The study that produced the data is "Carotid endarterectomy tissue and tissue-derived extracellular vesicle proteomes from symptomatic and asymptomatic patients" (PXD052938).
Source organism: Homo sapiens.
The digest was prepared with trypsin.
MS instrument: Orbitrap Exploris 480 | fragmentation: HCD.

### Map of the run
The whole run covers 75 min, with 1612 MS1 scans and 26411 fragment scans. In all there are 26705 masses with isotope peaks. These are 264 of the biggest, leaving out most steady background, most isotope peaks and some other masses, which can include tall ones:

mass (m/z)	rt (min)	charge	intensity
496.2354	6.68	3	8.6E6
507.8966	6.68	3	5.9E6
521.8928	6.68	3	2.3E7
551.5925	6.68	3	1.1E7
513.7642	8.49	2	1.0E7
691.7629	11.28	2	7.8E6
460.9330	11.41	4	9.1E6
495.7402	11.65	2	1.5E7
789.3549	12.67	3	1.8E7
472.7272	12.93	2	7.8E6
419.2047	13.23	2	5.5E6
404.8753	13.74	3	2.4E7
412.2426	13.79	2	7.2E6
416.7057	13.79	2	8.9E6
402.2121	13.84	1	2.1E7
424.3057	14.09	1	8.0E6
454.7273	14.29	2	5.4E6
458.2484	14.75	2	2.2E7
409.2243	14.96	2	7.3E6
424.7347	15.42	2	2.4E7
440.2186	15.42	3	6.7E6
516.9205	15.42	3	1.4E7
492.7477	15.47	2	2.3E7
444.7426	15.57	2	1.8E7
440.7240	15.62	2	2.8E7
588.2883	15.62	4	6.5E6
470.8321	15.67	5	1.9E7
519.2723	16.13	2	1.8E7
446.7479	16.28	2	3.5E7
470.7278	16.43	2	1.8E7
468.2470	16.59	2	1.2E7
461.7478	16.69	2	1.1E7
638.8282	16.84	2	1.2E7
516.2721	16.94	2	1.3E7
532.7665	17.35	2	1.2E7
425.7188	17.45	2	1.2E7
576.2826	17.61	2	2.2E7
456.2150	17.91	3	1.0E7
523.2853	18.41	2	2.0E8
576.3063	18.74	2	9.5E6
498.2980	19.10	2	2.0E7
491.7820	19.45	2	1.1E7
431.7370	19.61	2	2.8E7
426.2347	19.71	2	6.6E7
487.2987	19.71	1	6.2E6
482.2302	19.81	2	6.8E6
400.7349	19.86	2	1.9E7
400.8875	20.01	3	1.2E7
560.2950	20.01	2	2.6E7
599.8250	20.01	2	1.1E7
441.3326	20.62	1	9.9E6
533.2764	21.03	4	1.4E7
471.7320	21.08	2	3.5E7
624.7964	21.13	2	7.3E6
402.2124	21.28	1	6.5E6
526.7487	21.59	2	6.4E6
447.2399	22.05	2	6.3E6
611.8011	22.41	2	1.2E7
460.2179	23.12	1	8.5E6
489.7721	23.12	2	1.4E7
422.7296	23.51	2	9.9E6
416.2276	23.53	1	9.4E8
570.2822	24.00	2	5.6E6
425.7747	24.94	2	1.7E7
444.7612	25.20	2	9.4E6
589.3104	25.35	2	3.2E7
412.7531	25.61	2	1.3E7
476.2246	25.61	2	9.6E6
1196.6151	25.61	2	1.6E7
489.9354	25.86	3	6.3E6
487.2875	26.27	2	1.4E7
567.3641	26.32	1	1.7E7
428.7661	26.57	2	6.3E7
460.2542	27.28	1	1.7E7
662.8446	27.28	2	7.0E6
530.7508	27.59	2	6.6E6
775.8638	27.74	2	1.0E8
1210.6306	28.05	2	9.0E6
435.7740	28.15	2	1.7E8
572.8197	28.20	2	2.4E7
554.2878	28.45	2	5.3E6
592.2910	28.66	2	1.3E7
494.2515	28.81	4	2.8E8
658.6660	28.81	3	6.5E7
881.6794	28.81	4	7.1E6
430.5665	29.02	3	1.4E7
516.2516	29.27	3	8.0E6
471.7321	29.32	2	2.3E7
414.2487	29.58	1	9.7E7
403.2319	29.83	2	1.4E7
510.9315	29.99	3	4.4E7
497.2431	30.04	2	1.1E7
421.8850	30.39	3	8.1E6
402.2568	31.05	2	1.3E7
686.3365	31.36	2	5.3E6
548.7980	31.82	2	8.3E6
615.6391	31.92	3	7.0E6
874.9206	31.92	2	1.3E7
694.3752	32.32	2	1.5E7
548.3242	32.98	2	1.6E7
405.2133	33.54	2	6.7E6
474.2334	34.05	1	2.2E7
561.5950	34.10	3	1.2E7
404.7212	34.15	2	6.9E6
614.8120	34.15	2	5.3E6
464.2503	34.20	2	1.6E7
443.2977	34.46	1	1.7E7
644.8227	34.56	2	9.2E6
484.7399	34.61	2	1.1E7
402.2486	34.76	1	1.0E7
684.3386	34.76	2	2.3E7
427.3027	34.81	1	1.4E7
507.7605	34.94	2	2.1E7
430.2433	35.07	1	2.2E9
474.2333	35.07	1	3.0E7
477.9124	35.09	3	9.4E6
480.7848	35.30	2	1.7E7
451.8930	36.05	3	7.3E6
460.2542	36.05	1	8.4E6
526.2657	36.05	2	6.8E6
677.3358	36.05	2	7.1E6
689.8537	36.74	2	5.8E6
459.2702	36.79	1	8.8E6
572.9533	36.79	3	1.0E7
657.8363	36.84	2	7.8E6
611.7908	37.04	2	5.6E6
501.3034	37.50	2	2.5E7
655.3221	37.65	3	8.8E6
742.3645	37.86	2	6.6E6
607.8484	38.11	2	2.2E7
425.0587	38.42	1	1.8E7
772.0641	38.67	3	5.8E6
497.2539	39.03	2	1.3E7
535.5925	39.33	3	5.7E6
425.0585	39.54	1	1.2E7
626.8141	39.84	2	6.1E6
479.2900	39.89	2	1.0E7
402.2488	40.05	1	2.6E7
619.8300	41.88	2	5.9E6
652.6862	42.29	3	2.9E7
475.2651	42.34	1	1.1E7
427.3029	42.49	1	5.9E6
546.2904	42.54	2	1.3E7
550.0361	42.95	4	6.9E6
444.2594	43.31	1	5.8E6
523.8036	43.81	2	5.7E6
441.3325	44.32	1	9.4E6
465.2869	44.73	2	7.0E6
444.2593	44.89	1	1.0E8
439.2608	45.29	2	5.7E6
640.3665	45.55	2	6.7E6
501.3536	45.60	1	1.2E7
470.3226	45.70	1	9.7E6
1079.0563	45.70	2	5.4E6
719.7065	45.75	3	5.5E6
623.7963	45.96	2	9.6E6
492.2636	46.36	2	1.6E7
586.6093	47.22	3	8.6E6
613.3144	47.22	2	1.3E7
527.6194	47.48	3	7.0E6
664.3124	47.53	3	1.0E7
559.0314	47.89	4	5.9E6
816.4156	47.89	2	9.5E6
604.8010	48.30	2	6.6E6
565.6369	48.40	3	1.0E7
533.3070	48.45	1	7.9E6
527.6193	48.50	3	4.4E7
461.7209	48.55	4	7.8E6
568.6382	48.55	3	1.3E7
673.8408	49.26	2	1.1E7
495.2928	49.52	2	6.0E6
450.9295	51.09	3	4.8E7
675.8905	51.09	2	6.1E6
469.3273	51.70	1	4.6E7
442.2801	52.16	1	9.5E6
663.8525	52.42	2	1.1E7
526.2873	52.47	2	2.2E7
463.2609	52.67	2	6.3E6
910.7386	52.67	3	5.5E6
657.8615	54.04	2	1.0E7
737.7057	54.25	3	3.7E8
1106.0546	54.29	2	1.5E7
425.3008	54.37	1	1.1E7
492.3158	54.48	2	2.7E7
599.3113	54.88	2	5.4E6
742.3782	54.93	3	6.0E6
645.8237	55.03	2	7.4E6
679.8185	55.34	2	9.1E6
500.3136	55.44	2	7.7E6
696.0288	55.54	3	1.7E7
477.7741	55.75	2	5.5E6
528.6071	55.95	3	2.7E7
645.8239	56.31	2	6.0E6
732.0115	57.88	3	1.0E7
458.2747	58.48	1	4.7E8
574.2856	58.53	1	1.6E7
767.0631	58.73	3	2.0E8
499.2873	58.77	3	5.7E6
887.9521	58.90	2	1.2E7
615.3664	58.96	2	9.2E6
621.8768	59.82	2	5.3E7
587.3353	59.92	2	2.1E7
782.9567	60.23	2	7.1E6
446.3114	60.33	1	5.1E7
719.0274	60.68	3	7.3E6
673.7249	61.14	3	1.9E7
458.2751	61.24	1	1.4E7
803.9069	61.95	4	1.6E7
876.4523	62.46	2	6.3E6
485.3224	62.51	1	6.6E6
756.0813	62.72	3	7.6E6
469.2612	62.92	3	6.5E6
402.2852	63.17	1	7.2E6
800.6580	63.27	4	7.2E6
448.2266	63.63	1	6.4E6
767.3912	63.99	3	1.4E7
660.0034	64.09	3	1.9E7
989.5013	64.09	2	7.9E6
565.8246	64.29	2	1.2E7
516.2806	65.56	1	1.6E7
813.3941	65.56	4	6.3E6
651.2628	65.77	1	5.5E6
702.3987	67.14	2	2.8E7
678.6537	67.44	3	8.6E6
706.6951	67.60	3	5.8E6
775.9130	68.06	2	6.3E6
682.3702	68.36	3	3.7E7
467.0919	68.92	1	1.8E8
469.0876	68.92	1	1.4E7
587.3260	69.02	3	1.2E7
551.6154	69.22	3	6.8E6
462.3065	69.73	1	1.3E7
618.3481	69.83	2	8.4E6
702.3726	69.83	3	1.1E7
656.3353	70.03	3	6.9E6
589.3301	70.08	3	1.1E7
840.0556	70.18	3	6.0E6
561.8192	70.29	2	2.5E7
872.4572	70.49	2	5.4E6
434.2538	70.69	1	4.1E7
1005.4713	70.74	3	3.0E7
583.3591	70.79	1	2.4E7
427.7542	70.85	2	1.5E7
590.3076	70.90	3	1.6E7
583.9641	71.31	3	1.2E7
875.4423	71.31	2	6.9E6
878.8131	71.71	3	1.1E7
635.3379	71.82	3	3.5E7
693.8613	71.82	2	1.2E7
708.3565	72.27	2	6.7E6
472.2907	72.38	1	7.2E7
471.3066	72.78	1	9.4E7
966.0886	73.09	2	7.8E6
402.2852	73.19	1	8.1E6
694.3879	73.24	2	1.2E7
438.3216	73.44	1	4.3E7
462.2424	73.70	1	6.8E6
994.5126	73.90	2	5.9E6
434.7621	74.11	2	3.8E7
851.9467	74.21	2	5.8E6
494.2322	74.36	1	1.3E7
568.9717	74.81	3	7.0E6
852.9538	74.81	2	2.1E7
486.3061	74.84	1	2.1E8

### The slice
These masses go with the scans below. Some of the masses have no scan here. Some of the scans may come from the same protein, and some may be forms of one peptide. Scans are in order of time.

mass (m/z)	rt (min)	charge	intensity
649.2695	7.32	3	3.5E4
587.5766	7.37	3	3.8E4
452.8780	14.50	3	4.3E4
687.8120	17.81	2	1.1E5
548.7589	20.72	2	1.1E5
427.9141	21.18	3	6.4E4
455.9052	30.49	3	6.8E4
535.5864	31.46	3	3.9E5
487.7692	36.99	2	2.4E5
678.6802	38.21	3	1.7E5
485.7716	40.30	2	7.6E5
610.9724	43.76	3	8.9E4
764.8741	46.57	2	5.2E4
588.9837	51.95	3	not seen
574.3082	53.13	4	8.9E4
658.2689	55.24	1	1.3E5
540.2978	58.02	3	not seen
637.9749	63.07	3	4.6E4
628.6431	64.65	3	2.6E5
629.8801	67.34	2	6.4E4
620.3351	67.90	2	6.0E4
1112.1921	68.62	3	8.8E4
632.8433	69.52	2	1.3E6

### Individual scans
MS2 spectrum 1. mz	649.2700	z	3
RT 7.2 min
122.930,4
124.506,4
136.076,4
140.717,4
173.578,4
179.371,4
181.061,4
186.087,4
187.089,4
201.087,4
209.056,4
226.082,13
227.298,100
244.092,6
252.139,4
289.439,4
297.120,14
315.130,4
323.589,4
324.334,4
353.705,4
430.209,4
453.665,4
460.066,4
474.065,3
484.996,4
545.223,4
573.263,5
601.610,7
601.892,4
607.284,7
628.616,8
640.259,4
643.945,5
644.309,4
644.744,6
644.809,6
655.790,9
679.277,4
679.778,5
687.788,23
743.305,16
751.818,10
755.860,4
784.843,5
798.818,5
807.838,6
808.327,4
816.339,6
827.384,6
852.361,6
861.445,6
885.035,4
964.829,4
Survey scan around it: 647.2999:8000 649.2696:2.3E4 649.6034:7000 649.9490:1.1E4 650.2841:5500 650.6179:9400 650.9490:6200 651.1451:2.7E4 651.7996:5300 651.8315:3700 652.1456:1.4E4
Annotation: 545.223 y9++ | 687.788 y12++ | 751.818 y13++ | 816.339 y14++ | 244.092 b2+ | 315.130 b3+ | 186.087 y2-H2O+ | 655.790 y12-CH4SO++ | 679.277 y12-NH3++ | 743.305 y13-NH3++ | 226.082 b2-H2O+ | 297.120 b3-H2O+ | 679.778 y12-NH3++ M+1
Possible sequences:
1. ENAEQGEVDM[Oxidation]ESHRNAN	probable

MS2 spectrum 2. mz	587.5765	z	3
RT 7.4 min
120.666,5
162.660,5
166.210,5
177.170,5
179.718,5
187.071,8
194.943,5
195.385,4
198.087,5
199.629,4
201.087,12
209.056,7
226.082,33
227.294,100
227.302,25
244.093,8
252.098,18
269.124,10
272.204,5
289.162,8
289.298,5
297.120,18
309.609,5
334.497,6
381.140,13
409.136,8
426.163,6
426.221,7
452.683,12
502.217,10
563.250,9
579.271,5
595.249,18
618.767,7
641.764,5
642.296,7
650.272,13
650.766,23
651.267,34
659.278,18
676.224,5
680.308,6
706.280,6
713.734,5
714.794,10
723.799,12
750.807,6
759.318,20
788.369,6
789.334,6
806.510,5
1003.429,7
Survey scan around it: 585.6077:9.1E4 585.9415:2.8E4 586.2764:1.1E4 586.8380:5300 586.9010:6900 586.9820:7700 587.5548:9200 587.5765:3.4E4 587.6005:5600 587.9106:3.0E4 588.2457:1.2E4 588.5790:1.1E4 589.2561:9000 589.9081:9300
Relative to scan 1, the neutral mass is about 185.08 Da lighter. Shared peaks include that scan's b2+. Shifted by that mass, divided by the ion's charge: that scan's y9++ to 452.683 (y7++ here), y12++ to 595.249 (y10++ here), y13++ to 659.278 (y11++ here), y14++ to 723.799 (y12++ here).
Annotation: 289.162 y2+ | 426.221 y3+ | 642.296 y5+ | 789.334 y6+ | 452.683 y7++ | 1003.429 y8+ | 502.217 y8++ | 595.249 y10++ | 659.278 y11++ | 723.799 y12++ | 759.318 y13++ | 244.093 b2+ | 563.250 y10-CH4SO++ | 650.272 y11-H2O++ | 650.766 y11-NH3++ | 714.794 y12-H2O++ | 750.807 y13-NH3++ | 226.082 b2-H2O+ | 297.120 b3-H2O+ | 426.163 b4-H2O+ | 187.071 internal GE | 201.087 internal AE | 651.267 y11-NH3++ M+1
Possible sequences:
1. ENAEQGEVDM[Oxidation]ESHRN	secure

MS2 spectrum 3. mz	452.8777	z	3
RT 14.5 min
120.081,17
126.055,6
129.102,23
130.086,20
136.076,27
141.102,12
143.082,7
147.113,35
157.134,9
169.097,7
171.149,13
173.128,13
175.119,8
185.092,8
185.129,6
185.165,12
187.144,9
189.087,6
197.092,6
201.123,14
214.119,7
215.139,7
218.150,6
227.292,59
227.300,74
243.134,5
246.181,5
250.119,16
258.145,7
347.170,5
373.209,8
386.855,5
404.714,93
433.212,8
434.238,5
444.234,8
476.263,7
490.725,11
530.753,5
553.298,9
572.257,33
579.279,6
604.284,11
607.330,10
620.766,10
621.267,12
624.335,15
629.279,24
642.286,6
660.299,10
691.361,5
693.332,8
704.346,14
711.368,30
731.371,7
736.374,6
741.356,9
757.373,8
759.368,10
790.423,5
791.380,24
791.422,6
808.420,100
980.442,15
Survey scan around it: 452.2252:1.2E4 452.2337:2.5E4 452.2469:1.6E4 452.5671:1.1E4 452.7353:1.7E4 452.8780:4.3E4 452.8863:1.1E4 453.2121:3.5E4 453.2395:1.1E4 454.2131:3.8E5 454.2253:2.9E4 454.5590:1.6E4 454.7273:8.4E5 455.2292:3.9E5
Annotation: 147.113 y1+ | 607.330 y4+ | 736.374 y5+ | 433.212 y6++ | 980.442 y7+ | 490.725 y7++ | 572.257 y8++ | 629.279 y9++ | 214.119 b2+ | 129.102 y1-H2O+ | 130.086 y1-NH3+ | 476.263 y3-NH3+ | 620.766 y9-NH3++ | 197.092 b2-NH3+ | 136.076 imm. Y | 621.267 y9-NH3++ M+1
Possible sequences:
1. VNYDEENW[Trp->Kynurenin]RK	probable

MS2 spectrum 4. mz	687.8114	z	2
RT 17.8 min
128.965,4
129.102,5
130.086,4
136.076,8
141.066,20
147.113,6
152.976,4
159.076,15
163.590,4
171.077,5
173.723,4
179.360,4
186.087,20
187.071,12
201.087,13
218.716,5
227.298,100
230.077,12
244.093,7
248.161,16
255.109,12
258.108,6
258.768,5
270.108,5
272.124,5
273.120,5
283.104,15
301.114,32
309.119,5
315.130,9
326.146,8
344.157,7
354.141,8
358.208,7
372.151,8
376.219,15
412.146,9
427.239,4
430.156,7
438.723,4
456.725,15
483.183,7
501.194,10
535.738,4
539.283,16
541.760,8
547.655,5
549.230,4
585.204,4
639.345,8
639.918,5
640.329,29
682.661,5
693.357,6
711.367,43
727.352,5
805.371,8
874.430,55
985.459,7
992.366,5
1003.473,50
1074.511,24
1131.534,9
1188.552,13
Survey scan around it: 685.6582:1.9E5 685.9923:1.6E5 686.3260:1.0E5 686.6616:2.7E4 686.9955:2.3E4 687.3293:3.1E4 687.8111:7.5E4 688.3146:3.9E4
Annotation: 147.113 y1+ | 248.161 y2+ | 376.219 y3+ | 539.283 y4+ | 640.329 y5+ | 711.367 y6+ | 874.430 y7+ | 1003.473 y8+ | 1074.511 y9+ | 1131.534 y10+ | 1188.552 y11+ | 187.071 b2+ | 244.093 b3+ | 301.114 b4+ | 372.151 b5+ | 501.194 b6+ | 129.102 y1-H2O+ | 130.086 y1-NH3+ | 358.208 y3-H2O+ | 693.357 y6-H2O+ | 985.459 y8-H2O+ | 283.104 b4-H2O+ | 354.141 b5-H2O+ | 483.183 b6-H2O+ | 159.076 a2+ | 273.120 a4+ | 344.157 a5+ | 186.087 internal GGA | 201.087 internal AE | 230.077 internal DGG | 258.108 internal GAE | 315.130 internal GGAE | 136.076 imm. Y
Possible sequences:
1. ADGGAEYATYQTK	secure

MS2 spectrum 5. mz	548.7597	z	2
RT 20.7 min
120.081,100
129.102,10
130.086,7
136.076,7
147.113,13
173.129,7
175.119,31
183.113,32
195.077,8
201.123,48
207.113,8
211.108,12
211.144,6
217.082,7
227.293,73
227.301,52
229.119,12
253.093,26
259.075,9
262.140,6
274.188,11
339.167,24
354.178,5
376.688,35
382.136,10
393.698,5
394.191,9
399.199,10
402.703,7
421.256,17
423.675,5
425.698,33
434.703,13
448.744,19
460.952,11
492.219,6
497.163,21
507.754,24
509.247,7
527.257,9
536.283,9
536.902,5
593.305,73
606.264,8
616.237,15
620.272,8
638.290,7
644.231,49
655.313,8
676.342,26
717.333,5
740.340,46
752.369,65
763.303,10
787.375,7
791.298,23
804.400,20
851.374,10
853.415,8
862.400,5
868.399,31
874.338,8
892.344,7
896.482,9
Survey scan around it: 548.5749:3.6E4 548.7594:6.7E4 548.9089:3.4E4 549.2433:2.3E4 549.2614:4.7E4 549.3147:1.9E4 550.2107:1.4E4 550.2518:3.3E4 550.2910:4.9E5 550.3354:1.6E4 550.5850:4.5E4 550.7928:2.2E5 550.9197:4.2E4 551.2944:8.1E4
Annotation: 175.119 y1+ | 274.188 y2+ | 421.256 y3+ | 536.283 y4+ | 593.305 y5+ | 740.340 y6+ | 868.399 y7+ | 434.703 y7++ | 229.119 b2+ | 676.342 y6-CH4SO+ | 804.400 y7-CH4SO+ | 851.374 y7-NH3+ | 402.703 y7-CH4SO++ | 425.698 y7-H2O++ | 211.108 b2-H2O+ | 339.167 b3-H2O+ | 201.123 a2+ | 120.081 imm. F
Possible sequences:
1. EVQM[Oxidation]GDFVR	secure

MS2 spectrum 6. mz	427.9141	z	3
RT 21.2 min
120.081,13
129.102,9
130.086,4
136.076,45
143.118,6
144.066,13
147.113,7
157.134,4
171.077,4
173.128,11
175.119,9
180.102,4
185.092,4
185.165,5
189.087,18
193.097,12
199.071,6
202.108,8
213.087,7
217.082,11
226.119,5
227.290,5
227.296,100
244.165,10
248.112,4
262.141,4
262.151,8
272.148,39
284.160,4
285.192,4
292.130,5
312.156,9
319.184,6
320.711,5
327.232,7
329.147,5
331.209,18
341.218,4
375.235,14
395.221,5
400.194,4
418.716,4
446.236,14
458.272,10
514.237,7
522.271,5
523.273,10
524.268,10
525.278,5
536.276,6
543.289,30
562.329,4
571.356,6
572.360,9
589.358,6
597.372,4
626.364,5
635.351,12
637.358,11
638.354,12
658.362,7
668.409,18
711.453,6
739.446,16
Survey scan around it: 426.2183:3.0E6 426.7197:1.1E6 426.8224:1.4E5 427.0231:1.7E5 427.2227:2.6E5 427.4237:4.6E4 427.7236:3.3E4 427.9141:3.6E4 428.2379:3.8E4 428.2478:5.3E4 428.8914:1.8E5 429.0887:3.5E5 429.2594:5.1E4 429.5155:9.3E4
Annotation: 175.119 y1+ | 331.209 y3+ | 446.236 y4+ | 543.289 y5+ | 272.148 y5++ | 597.372 b5+ | 668.409 b6+ | 739.446 b7+ | 525.278 y5-H2O+ | 185.165 a2+ | 711.453 a7+ | 312.156 internal PDV
Possible sequences:
1. LVREVAAPDVGR	secure

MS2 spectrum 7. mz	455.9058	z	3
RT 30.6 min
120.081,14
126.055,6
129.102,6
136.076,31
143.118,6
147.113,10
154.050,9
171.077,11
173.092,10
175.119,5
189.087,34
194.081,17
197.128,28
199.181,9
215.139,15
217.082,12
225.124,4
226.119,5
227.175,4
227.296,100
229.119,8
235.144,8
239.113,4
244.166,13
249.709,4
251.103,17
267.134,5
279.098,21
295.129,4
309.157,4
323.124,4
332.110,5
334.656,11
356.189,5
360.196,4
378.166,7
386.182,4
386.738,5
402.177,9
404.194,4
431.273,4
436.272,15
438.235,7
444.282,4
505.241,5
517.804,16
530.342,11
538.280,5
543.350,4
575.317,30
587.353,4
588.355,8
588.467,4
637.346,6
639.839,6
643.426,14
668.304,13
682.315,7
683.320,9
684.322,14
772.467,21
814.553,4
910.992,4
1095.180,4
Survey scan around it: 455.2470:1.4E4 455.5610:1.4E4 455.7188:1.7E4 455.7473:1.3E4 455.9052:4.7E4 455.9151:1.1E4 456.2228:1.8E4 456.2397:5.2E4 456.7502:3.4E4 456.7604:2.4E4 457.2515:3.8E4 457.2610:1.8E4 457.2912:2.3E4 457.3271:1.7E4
Annotation: 147.113 y1+ | 431.273 y3+ | 530.342 y4+ | 643.426 y5+ | 772.467 y6+ | 386.738 y6++ | 436.272 y7++ | 517.804 y8++ | 575.317 y9++ | 639.839 y10++ | 217.082 b2+ | 332.110 b3+ | 129.102 y1-H2O+ | 189.087 a2+ | 378.166 internal DYV | 136.076 imm. Y
Possible sequences:
1. SEDYVELVQRK	secure

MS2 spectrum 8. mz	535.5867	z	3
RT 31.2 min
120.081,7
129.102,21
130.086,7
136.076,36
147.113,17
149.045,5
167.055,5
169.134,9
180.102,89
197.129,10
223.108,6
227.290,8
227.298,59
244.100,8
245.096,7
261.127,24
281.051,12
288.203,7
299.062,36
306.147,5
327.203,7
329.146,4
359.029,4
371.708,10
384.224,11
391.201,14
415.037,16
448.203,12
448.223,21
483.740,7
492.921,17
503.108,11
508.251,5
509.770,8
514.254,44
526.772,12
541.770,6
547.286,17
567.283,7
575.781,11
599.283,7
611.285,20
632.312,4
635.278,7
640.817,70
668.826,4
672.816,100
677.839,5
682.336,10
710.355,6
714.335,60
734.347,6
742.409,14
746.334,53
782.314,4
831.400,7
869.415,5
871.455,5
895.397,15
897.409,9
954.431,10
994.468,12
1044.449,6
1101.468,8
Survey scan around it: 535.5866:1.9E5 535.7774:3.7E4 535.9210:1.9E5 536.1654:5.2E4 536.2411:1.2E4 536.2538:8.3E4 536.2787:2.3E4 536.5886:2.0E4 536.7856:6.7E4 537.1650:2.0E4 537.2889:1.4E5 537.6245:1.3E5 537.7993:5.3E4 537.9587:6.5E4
Annotation: 147.113 y1+ | 391.201 y3+ | 448.223 y4+ | 611.285 y5+ | 306.147 y5++ | 710.355 y6+ | 541.770 y9++ | 599.283 y10++ | 672.816 y11++ | 746.334 y12++ | 261.127 b2+ | 895.397 b7+ | 448.203 b7++ | 994.468 b8+ | 129.102 y1-H2O+ | 130.086 y1-NH3+ | 327.203 y3-CH4SO+ | 384.224 y4-CH4SO+ | 547.286 y5-CH4SO+ | 509.770 y9-CH4SO++ | 567.283 y10-CH4SO++ | 640.817 y11-CH4SO++ | 714.335 y12-CH4SO++ | 197.129 b2-CH4SO+ | 831.400 b7-CH4SO+ | 514.254 parent-CH4SO+++ | 120.081 imm. F | 136.076 imm. Y
Possible sequences:
1. LM[Oxidation]FDRSEVYGPM[Oxidation]K	secure

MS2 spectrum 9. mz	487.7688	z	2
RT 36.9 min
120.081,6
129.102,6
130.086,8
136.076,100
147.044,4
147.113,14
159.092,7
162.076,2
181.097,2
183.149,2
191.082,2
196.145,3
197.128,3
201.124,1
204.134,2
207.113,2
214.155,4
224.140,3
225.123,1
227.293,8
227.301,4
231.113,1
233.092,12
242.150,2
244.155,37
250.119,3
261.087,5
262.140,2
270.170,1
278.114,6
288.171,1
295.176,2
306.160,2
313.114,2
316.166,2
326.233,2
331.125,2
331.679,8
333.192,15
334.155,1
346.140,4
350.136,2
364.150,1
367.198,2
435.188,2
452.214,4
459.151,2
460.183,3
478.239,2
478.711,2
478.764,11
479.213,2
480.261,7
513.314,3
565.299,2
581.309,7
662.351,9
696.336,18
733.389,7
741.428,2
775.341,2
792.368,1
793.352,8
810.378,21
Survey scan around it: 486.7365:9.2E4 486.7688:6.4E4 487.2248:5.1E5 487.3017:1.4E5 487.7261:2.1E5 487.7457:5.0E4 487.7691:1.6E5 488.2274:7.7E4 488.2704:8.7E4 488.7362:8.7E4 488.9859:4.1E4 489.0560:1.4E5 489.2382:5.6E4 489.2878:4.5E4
Annotation: 147.113 y1+ | 262.140 y2+ | 452.214 y3+ | 565.299 y4+ | 662.351 y5+ | 331.679 y5++ | 733.389 y6+ | 367.198 y6++ | 242.150 b2+ | 129.102 y1-H2O+ | 130.086 y1-NH3+ | 435.188 y3-NH3+ | 224.140 b2-H2O+ | 225.123 b2-NH3+ | 295.176 b3-H2O+ | 214.155 a2+ | 478.764 parent-H2O++ | 159.092 imm. W
Possible sequences:
1. QLAPIW[Trp->Kynurenin]DK	probable

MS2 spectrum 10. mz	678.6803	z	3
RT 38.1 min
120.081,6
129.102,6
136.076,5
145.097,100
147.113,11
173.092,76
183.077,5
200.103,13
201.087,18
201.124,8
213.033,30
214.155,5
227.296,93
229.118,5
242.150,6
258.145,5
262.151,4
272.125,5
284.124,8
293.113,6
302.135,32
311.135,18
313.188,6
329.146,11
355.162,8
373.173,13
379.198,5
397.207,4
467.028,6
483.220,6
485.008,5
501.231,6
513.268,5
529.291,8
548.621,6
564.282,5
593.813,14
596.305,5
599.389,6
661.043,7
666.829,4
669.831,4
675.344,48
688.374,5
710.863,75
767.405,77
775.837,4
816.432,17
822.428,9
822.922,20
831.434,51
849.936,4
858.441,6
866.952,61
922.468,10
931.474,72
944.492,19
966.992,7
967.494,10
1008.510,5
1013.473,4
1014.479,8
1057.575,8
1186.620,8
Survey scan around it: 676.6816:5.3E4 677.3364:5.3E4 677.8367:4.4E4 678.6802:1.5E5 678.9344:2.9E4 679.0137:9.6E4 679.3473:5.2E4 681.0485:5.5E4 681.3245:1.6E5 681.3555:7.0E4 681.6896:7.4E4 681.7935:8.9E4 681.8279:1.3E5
Annotation: 147.113 y1+ | 688.374 y5+ | 816.432 y7+ | 944.492 y8+ | 1057.575 y9+ | 529.291 y9++ | 1186.620 y10+ | 593.813 y10++ | 675.344 y11++ | 710.863 y12++ | 767.405 y13++ | 831.434 y14++ | 866.952 y15++ | 931.474 y16++ | 966.992 y17++ | 173.092 b2+ | 302.135 b3+ | 373.173 b4+ | 501.231 b5+ | 129.102 y1-H2O+ | 258.145 y2-NH3+ | 666.829 y11-NH3++ | 822.428 y14-H2O++ | 822.922 y14-NH3++ | 858.441 y15-NH3++ | 922.468 y16-H2O++ | 284.124 b3-H2O+ | 355.162 b4-H2O+ | 483.220 b5-H2O+ | 596.305 b6-H2O+ | 145.097 a2+ | 183.077 internal AE-H2O | 200.103 internal AQ | 201.087 internal AE | 214.155 internal QL-CO | 242.150 internal QL | 272.125 internal AEA | 293.113 internal YE | 311.135 internal EAQ-H2O | 313.188 internal AQL | 329.146 internal EAQ | 136.076 imm. Y | 967.494 y17++ M+1
Possible sequences:
1. TAEAQLAYELQGAREQQK	secure

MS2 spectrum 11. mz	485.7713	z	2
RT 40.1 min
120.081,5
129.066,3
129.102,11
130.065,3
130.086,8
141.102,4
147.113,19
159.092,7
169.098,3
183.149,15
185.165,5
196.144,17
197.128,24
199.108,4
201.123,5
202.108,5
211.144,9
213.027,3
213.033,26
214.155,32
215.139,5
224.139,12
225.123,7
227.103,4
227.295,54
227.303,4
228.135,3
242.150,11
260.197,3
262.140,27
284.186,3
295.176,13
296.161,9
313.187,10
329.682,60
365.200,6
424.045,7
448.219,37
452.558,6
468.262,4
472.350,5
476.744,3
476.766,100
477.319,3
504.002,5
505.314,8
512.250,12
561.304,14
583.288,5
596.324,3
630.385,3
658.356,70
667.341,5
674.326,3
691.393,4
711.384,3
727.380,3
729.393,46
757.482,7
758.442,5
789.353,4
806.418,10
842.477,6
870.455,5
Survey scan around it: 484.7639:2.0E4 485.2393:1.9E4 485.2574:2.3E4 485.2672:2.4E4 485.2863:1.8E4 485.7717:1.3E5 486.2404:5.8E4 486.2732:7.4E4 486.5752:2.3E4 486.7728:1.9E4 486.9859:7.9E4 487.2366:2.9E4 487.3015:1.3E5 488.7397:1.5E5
Against scan 9, this peptide measures about 4.00 Da lighter. The peaks in common include scan 9's b2+, y1+ and y2+. Shifted by that mass, divided by the ion's charge: scan 9's y3+ to 448.219, y4+ to 561.304, y5+ to 658.356, y5++ to 329.682, y6+ to 729.393.
Annotation: 147.113 y1+ | 262.140 y2+ | 448.219 y3+ | 561.304 y4+ | 658.356 y5+ | 329.682 y5++ | 729.393 y6+ | 365.200 y6++ | 842.477 y7+ | 242.150 b2+ | 313.187 b3+ | 129.102 y1-H2O+ | 130.086 y1-NH3+ | 711.384 y6-H2O+ | 224.139 b2-H2O+ | 225.123 b2-NH3+ | 295.176 b3-H2O+ | 296.161 b3-NH3+ | 505.314 b5-H2O+ | 691.393 b6-H2O+ | 806.418 b7-H2O+ | 214.155 a2+ | 476.766 parent-H2O++ | 141.102 internal AP-CO | 169.098 internal AP | 183.149 internal PI-CO | 211.144 internal PI | 468.262 internal APIW | 512.250 internal PIWD | 159.092 imm. W
Possible sequences:
1. QLAPIWDK	secure

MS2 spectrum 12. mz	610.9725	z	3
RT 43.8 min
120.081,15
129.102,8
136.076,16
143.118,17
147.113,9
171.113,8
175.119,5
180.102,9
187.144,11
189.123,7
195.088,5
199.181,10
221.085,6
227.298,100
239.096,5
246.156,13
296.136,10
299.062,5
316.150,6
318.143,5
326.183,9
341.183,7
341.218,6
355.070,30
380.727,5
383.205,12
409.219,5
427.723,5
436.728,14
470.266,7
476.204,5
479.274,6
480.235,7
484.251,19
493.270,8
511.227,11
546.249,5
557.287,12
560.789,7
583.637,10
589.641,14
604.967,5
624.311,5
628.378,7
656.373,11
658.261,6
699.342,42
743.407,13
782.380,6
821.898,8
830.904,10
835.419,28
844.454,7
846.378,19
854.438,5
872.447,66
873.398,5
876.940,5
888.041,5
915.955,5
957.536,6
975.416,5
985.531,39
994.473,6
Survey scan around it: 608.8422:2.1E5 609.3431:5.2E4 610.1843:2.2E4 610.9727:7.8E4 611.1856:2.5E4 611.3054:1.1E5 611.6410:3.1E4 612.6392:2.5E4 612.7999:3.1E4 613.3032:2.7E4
Annotation: 189.123 y2+ | 326.183 y3+ | 383.205 y4+ | 484.251 y5+ | 699.342 y7+ | 846.378 y8+ | 480.235 y9++ | 830.904 y15++ | 171.113 b2+ | 656.373 b6+ | 743.407 b7+ | 872.447 b8+ | 436.728 b8++ | 985.531 b9+ | 493.270 b9++ | 821.898 b15++ | 782.380 y8-CH4SO+ | 854.438 b8-H2O+ | 427.723 b8-H2O++ | 143.118 a2+ | 628.378 a6+ | 844.454 a8+ | 957.536 a9+ | 589.641 parent-CH4SO+++ | 604.967 parent-H2O+++ | 915.955 parent++ | 195.088 internal GH | 296.136 internal TGH | 409.219 internal TGHL
Possible sequences:
1. AVDRTLSELM[Oxidation]SQTGHLG	secure

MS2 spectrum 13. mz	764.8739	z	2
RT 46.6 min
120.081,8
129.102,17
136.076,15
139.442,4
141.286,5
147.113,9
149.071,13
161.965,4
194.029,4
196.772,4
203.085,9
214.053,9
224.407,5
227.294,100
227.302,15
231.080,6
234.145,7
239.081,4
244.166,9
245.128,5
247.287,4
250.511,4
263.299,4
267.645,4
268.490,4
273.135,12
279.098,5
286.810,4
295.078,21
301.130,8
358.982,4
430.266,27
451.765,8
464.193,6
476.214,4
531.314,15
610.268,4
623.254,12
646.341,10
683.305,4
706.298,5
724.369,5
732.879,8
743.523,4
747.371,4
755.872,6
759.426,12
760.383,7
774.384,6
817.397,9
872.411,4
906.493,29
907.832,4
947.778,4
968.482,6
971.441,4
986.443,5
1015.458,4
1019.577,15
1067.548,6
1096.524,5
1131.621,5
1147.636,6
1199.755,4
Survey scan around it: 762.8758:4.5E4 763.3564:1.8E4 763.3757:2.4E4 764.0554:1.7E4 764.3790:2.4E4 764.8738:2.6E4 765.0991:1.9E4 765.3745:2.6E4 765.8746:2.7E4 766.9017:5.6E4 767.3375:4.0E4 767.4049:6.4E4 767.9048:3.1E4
Annotation: 147.113 y1+ | 234.145 y2+ | 430.266 y4+ | 531.314 y5+ | 646.341 y6+ | 759.426 y7+ | 906.493 y8+ | 1019.577 y9+ | 1147.636 y10+ | 295.078 b2+ | 623.254 b5+ | 129.102 y1-H2O+ | 231.080 b2-CH4SO+ | 732.879 parent-CH4SO++ | 755.872 parent-H2O++ | 476.214 internal M[Oxidation]SQL | 120.081 imm. F
Possible sequences:
1. M[Oxidation]M[Oxidation]SQLFLDTPVSK	secure

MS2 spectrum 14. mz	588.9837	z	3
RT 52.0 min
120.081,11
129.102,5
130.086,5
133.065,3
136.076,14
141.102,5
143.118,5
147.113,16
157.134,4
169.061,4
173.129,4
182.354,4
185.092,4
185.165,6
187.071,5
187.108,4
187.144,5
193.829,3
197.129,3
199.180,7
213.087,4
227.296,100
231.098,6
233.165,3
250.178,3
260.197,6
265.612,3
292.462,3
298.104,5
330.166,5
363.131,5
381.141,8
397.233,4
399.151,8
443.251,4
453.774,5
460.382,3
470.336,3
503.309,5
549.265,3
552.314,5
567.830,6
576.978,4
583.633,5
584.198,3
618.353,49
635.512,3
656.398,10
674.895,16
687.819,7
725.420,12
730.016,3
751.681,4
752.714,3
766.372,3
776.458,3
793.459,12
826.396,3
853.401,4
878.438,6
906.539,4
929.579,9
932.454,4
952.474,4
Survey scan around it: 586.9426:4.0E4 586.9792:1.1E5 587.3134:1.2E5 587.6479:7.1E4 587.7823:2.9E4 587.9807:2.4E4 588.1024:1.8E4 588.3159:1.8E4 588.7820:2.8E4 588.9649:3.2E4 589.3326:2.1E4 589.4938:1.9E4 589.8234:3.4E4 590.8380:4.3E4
Annotation: 147.113 y1+ | 260.197 y2+ | 187.144 y3++ | 470.336 y4+ | 656.398 y6+ | 793.459 y7+ | 397.233 y7++ | 906.539 y8+ | 453.774 y8++ | 503.309 y9++ | 567.830 y10++ | 618.353 y11++ | 674.895 y12++ | 725.420 y13++ | 187.071 b2+ | 129.102 y1-H2O+ | 130.086 y1-NH3+ | 169.061 b2-H2O+ | 298.104 b3-H2O+ | 399.151 b4-H2O+ | 330.166 internal TEV | 443.251 internal ITEV
Possible sequences:
1. EGETITEVIHGEPIIK	secure

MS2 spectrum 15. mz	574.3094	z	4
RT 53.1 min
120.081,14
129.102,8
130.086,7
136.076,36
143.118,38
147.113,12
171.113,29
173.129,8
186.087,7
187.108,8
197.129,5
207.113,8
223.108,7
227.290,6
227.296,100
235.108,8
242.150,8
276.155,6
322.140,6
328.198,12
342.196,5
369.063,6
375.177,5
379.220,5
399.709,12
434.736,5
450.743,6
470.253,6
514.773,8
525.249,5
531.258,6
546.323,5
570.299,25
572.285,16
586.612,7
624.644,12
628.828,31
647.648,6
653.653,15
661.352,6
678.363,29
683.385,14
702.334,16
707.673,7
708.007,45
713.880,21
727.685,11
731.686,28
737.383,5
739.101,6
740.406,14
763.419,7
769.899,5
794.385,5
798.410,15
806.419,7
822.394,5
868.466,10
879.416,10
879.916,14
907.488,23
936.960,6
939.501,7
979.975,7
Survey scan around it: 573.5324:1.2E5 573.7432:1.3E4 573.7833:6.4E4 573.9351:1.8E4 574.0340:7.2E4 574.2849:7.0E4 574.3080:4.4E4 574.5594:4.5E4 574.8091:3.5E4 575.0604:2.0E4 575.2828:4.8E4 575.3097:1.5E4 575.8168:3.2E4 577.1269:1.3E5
Annotation: 147.113 y1+ | 276.155 y2+ | 763.419 y7+ | 450.743 y8++ | 514.773 y10++ | 572.285 y11++ | 628.828 y12++ | 678.363 y13++ | 713.880 y14++ | 806.419 y16++ | 570.299 b5+ | 683.385 b6+ | 342.196 b6++ | 740.406 b7+ | 868.466 b8+ | 434.736 b8++ | 939.501 b9+ | 470.253 b9++ | 129.102 y1-H2O+ | 130.086 y1-NH3+
Possible sequences:
1. LRGQDLGQAVLDAGHSVSTLEK	secure

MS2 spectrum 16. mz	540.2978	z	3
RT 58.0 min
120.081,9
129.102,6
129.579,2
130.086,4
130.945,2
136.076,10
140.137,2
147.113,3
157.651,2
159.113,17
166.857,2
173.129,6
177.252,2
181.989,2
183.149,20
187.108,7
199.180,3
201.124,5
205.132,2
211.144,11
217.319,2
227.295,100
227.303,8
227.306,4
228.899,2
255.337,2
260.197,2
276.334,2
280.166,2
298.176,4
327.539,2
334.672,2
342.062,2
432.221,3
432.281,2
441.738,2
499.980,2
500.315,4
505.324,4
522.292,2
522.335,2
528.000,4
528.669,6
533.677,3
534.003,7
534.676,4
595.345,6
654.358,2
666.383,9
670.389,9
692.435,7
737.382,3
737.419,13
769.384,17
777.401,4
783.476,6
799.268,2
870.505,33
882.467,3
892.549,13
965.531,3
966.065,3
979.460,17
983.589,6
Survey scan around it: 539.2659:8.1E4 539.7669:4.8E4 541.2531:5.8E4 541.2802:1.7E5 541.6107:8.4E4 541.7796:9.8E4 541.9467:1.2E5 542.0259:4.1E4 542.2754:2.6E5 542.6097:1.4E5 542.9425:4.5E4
Annotation: 147.113 y1+ | 260.197 y2+ | 432.281 y4+ | 595.345 y5+ | 298.176 y5++ | 666.383 y6+ | 737.419 y7+ | 965.531 y9+ | 654.358 b6+ | 769.384 b7+ | 882.467 b8+ | 441.738 b8++ | 129.102 y1-H2O+ | 130.086 y1-NH3+ | 136.076 imm. Y
Possible sequences:
1. TPRDLADLAAYTALK	secure

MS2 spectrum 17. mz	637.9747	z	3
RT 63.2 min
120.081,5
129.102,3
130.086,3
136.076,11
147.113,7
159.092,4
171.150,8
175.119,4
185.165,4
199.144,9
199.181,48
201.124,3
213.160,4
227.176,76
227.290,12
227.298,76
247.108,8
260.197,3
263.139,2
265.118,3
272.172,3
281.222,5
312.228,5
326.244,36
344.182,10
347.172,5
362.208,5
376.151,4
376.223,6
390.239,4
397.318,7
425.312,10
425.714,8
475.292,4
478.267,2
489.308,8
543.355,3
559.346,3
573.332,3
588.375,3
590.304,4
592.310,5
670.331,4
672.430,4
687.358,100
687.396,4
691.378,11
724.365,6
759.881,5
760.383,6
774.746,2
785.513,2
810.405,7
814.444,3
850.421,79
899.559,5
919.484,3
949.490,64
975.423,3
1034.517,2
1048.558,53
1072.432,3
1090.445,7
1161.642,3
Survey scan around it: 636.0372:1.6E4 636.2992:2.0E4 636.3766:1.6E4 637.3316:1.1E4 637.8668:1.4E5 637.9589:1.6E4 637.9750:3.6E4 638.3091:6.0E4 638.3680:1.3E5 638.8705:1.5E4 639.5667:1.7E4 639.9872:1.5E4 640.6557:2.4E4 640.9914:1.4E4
Annotation: 147.113 y1+ | 260.197 y2+ | 478.267 y3+ | 592.310 y4+ | 691.378 y5+ | 919.484 y7+ | 1034.517 y8+ | 724.365 y12++ | 759.881 y13++ | 810.405 y14++ | 129.102 y1-H2O+ | 130.086 y1-NH3+ | 376.151 b3-H2O+ | 975.423 b9-H2O+ | 1090.445 b10-H2O+ | 265.118 a2+ | 136.076 imm. Y | 159.092 imm. W | 760.383 y13++ M+1
Possible sequences:
1. EYTAGREADDIVNW[Dioxidation]LK	uncertain

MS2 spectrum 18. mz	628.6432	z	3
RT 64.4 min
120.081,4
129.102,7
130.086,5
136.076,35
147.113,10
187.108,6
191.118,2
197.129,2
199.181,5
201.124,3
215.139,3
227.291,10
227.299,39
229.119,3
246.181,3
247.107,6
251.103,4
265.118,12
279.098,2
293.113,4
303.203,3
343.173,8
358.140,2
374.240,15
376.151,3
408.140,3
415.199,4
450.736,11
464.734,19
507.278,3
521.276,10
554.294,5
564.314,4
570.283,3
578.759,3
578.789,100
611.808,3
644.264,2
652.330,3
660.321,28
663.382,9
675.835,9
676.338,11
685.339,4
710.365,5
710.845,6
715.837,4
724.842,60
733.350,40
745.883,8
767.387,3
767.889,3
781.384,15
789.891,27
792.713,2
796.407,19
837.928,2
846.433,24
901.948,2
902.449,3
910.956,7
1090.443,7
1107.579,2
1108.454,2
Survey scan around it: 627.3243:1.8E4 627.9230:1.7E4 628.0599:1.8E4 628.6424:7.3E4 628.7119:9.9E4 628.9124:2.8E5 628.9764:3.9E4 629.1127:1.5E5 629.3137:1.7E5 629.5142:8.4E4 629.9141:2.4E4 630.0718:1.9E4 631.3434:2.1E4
Annotation: 147.113 y1+ | 564.314 y4+ | 663.382 y5+ | 710.365 y12++ | 745.883 y13++ | 796.407 y14++ | 293.113 b2+ | 1108.454 b10+ | 129.102 y1-H2O+ | 130.086 y1-NH3+ | 376.151 b3-H2O+ | 1090.443 b10-H2O+ | 265.118 a2+ | 343.173 internal GRE | 136.076 imm. Y
Possible sequences:
1. EYTAGREADDIVNW[Trp->Kynurenin]LK	outside chance

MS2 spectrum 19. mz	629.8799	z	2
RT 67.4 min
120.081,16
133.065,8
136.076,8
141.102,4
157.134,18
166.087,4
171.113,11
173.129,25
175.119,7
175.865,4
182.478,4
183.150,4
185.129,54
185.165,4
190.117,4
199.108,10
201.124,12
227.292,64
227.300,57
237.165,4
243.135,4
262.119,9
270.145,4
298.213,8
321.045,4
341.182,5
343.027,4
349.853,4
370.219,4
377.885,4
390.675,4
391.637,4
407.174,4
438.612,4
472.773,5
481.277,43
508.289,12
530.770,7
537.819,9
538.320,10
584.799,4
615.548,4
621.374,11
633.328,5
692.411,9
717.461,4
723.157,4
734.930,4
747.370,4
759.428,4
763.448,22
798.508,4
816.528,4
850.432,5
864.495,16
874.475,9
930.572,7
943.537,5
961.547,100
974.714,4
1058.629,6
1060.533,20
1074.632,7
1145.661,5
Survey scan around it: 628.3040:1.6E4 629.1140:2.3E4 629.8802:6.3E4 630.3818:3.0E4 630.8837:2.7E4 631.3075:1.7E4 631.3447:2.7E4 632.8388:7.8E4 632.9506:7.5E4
Annotation: 175.119 y1+ | 508.289 y4+ | 621.374 y5+ | 692.411 y6+ | 763.448 y7+ | 864.495 y8+ | 961.547 y9+ | 481.277 y9++ | 1074.632 y10+ | 537.819 y10++ | 1145.661 y11+ | 185.129 b2+ | 298.213 b3+ | 943.537 y9-H2O+ | 157.134 a2+ | 171.113 internal GL | 199.108 internal PT | 270.145 internal PTA | 341.182 internal PTAA | 136.076 imm. Y | 538.320 y10++ M+1
Possible sequences:
1. LALPTAALYGLR	secure

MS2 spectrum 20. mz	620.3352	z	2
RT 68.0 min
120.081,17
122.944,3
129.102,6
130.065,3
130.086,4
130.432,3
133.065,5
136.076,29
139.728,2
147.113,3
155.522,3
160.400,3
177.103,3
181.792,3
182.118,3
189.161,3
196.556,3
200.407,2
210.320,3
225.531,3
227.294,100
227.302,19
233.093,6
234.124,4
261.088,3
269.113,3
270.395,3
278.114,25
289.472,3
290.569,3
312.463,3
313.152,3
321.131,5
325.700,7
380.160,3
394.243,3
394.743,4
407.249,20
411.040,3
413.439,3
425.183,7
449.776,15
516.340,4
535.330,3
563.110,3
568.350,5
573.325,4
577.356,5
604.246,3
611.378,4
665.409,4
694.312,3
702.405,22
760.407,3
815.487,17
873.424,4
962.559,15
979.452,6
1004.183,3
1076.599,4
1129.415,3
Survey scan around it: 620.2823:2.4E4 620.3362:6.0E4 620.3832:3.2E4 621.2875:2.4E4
Annotation: 147.113 y1+ | 962.559 y8+ | 1076.599 y9+ | 278.114 b2+ | 129.102 y1-H2O+ | 130.086 y1-NH3+ | 261.088 b2-NH3+ | 136.076 imm. Y
Possible sequences:
1. YNDILYTLPK	uncertain

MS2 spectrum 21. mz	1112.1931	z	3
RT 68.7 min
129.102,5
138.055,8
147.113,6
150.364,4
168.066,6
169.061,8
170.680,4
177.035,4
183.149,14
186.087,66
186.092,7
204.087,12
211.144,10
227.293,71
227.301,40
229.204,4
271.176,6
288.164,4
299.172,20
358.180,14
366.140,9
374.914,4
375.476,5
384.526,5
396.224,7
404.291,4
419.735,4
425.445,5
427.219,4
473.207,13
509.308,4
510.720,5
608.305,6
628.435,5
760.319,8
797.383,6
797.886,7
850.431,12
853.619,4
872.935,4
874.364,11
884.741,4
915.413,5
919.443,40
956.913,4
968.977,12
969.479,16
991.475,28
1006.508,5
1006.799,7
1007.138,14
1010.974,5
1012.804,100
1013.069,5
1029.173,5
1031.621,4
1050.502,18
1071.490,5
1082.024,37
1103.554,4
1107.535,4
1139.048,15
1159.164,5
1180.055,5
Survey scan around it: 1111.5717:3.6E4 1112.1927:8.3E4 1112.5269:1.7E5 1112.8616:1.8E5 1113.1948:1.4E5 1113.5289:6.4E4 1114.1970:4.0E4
Annotation: 147.113 y1+ | 608.305 y5+ | 850.431 y7+ | 797.383 y13++ | 919.443 y15++ | 968.977 y16++ | 1082.024 y18++ | 1139.048 y19++ | 1012.804 y26+++ | 1050.502 y27+++ | 186.087 b2+ | 299.172 b3+ | 396.224 b4+ | 509.308 b5+ | 129.102 y1-H2O+ | 169.061 b2-NH3+ | 271.176 a3+ | 358.180 internal PIM[Oxidation] | 473.207 internal PIM[Oxidation]D | 797.886 y13++ M+1 | 969.479 y16++ M+1
Possible sequences:
1. ANIPIM[Oxidation]DTGENPEVPFPRDM[Oxidation]IDLEANFEK	probable

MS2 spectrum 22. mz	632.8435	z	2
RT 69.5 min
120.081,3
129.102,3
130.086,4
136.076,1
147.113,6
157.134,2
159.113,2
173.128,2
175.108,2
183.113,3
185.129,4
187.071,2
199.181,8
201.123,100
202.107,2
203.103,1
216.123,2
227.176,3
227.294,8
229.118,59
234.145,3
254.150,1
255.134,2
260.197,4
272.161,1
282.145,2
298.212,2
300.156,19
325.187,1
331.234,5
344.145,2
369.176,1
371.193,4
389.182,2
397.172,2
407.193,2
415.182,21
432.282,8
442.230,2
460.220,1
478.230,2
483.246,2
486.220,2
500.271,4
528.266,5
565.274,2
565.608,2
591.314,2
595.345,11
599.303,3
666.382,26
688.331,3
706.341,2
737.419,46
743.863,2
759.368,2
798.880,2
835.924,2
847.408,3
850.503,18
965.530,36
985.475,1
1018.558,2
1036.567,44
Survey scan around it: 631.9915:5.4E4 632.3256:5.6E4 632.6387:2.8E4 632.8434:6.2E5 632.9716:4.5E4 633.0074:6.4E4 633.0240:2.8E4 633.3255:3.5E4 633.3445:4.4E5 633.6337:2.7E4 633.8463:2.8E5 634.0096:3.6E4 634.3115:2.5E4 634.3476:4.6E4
Relative to scan 16, the neutral mass is about 354.20 Da lighter. Shared peaks include that scan's y1+, y2+, y4+, y5+, y6+, y7+ and y9+. Moved by the same mass: scan 16's b6+ to 300.156 (b3+ here), b7+ to 415.182 (b4+ here), b8+ to 528.266 (b5+ here).
Annotation: 147.113 y1+ | 260.197 y2+ | 331.234 y3+ | 432.282 y4+ | 595.345 y5+ | 666.382 y6+ | 737.419 y7+ | 850.503 y8+ | 965.530 y9+ | 1036.567 y10+ | 229.118 b2+ | 300.156 b3+ | 415.182 b4+ | 528.266 b5+ | 599.303 b6+ | 129.102 y1-H2O+ | 130.086 y1-NH3+ | 1018.558 y10-H2O+ | 282.145 b3-H2O+ | 397.172 b4-H2O+ | 201.123 a2+ | 272.161 a3+ | 500.271 a5+ | 157.134 internal LA-CO | 185.129 internal LA | 187.071 internal AD | 371.193 internal ADLA | 407.193 internal AAYT | 136.076 imm. Y
Possible sequences:
1. DLADLAAYTALK	secure

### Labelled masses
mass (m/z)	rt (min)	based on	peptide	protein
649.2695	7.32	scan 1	ENAEQGEVDM[Oxidation]ESHRNAN	CD99
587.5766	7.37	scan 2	ENAEQGEVDM[Oxidation]ESHRN	CD99
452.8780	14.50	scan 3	VNYDEENW[Trp->Kynurenin]RK	ANPEP
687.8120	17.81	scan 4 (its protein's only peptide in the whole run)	ADGGAEYATYQTK	CD46 (or a close relative) (rests on one peptide)
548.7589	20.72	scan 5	EVQM[Oxidation]GDFVR	FKBP10
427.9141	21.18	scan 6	LVREVAAPDVGR	FLOT2
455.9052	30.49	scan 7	SEDYVELVQRK	PLOD3
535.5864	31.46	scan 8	LM[Oxidation]FDRSEVYGPM[Oxidation]K	ANPEP
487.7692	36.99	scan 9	QLAPIW[Trp->Kynurenin]DK	P4HB
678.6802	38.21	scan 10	TAEAQLAYELQGAREQQK	FLOT2
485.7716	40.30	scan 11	QLAPIWDK	P4HB
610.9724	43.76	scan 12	AVDRTLSELM[Oxidation]SQTGHLG	LAMA5
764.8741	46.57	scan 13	M[Oxidation]M[Oxidation]SQLFLDTPVSK	PKD2
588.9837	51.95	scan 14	EGETITEVIHGEPIIK	POSTN
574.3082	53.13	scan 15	LRGQDLGQAVLDAGHSVSTLEK	LAMA5
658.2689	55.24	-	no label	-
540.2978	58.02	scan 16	TPRDLADLAAYTALK	LAMA5
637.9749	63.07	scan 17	EYTAGREADDIVNW[Dioxidation]LK (only a guess)	P4HB, if the peptide is right
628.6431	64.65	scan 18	EYTAGREADDIVNW[Trp->Kynurenin]LK (only a guess)	P4HB, if the peptide is right
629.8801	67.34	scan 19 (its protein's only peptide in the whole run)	LALPTAALYGLR	TNS2 (rests on one peptide)
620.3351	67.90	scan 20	YNDILYTLPK (only a guess)	FOCAD, if the peptide is right
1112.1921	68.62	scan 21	ANIPIM[Oxidation]DTGENPEVPFPRDM[Oxidation]IDLEANFEK	ATP6V0A1
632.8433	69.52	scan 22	DLADLAAYTALK	LAMA5

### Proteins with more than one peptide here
- Scans 1 and 2: 2 peptides of CD99 antigen (CD99, P14209). These scans cover residues 157-173 of its 185 residues.
- Scans 3 and 8: 2 peptides of Aminopeptidase N (ANPEP, P15144). These scans cover residues 632-641 and 707-719 of its 967 residues.
- Scans 6 and 10: 2 peptides of Flotillin-2 (FLOT2, Q14254). These scans cover residues 133-144 and 234-251 of its 428 residues.
- Scans 12, 15, 16 and 22: 4 peptides of Laminin subunit alpha-5 (LAMA5, O15230). These scans cover residues 2284-2300, 2667-2688 and 2749-2763 of its 3695 residues.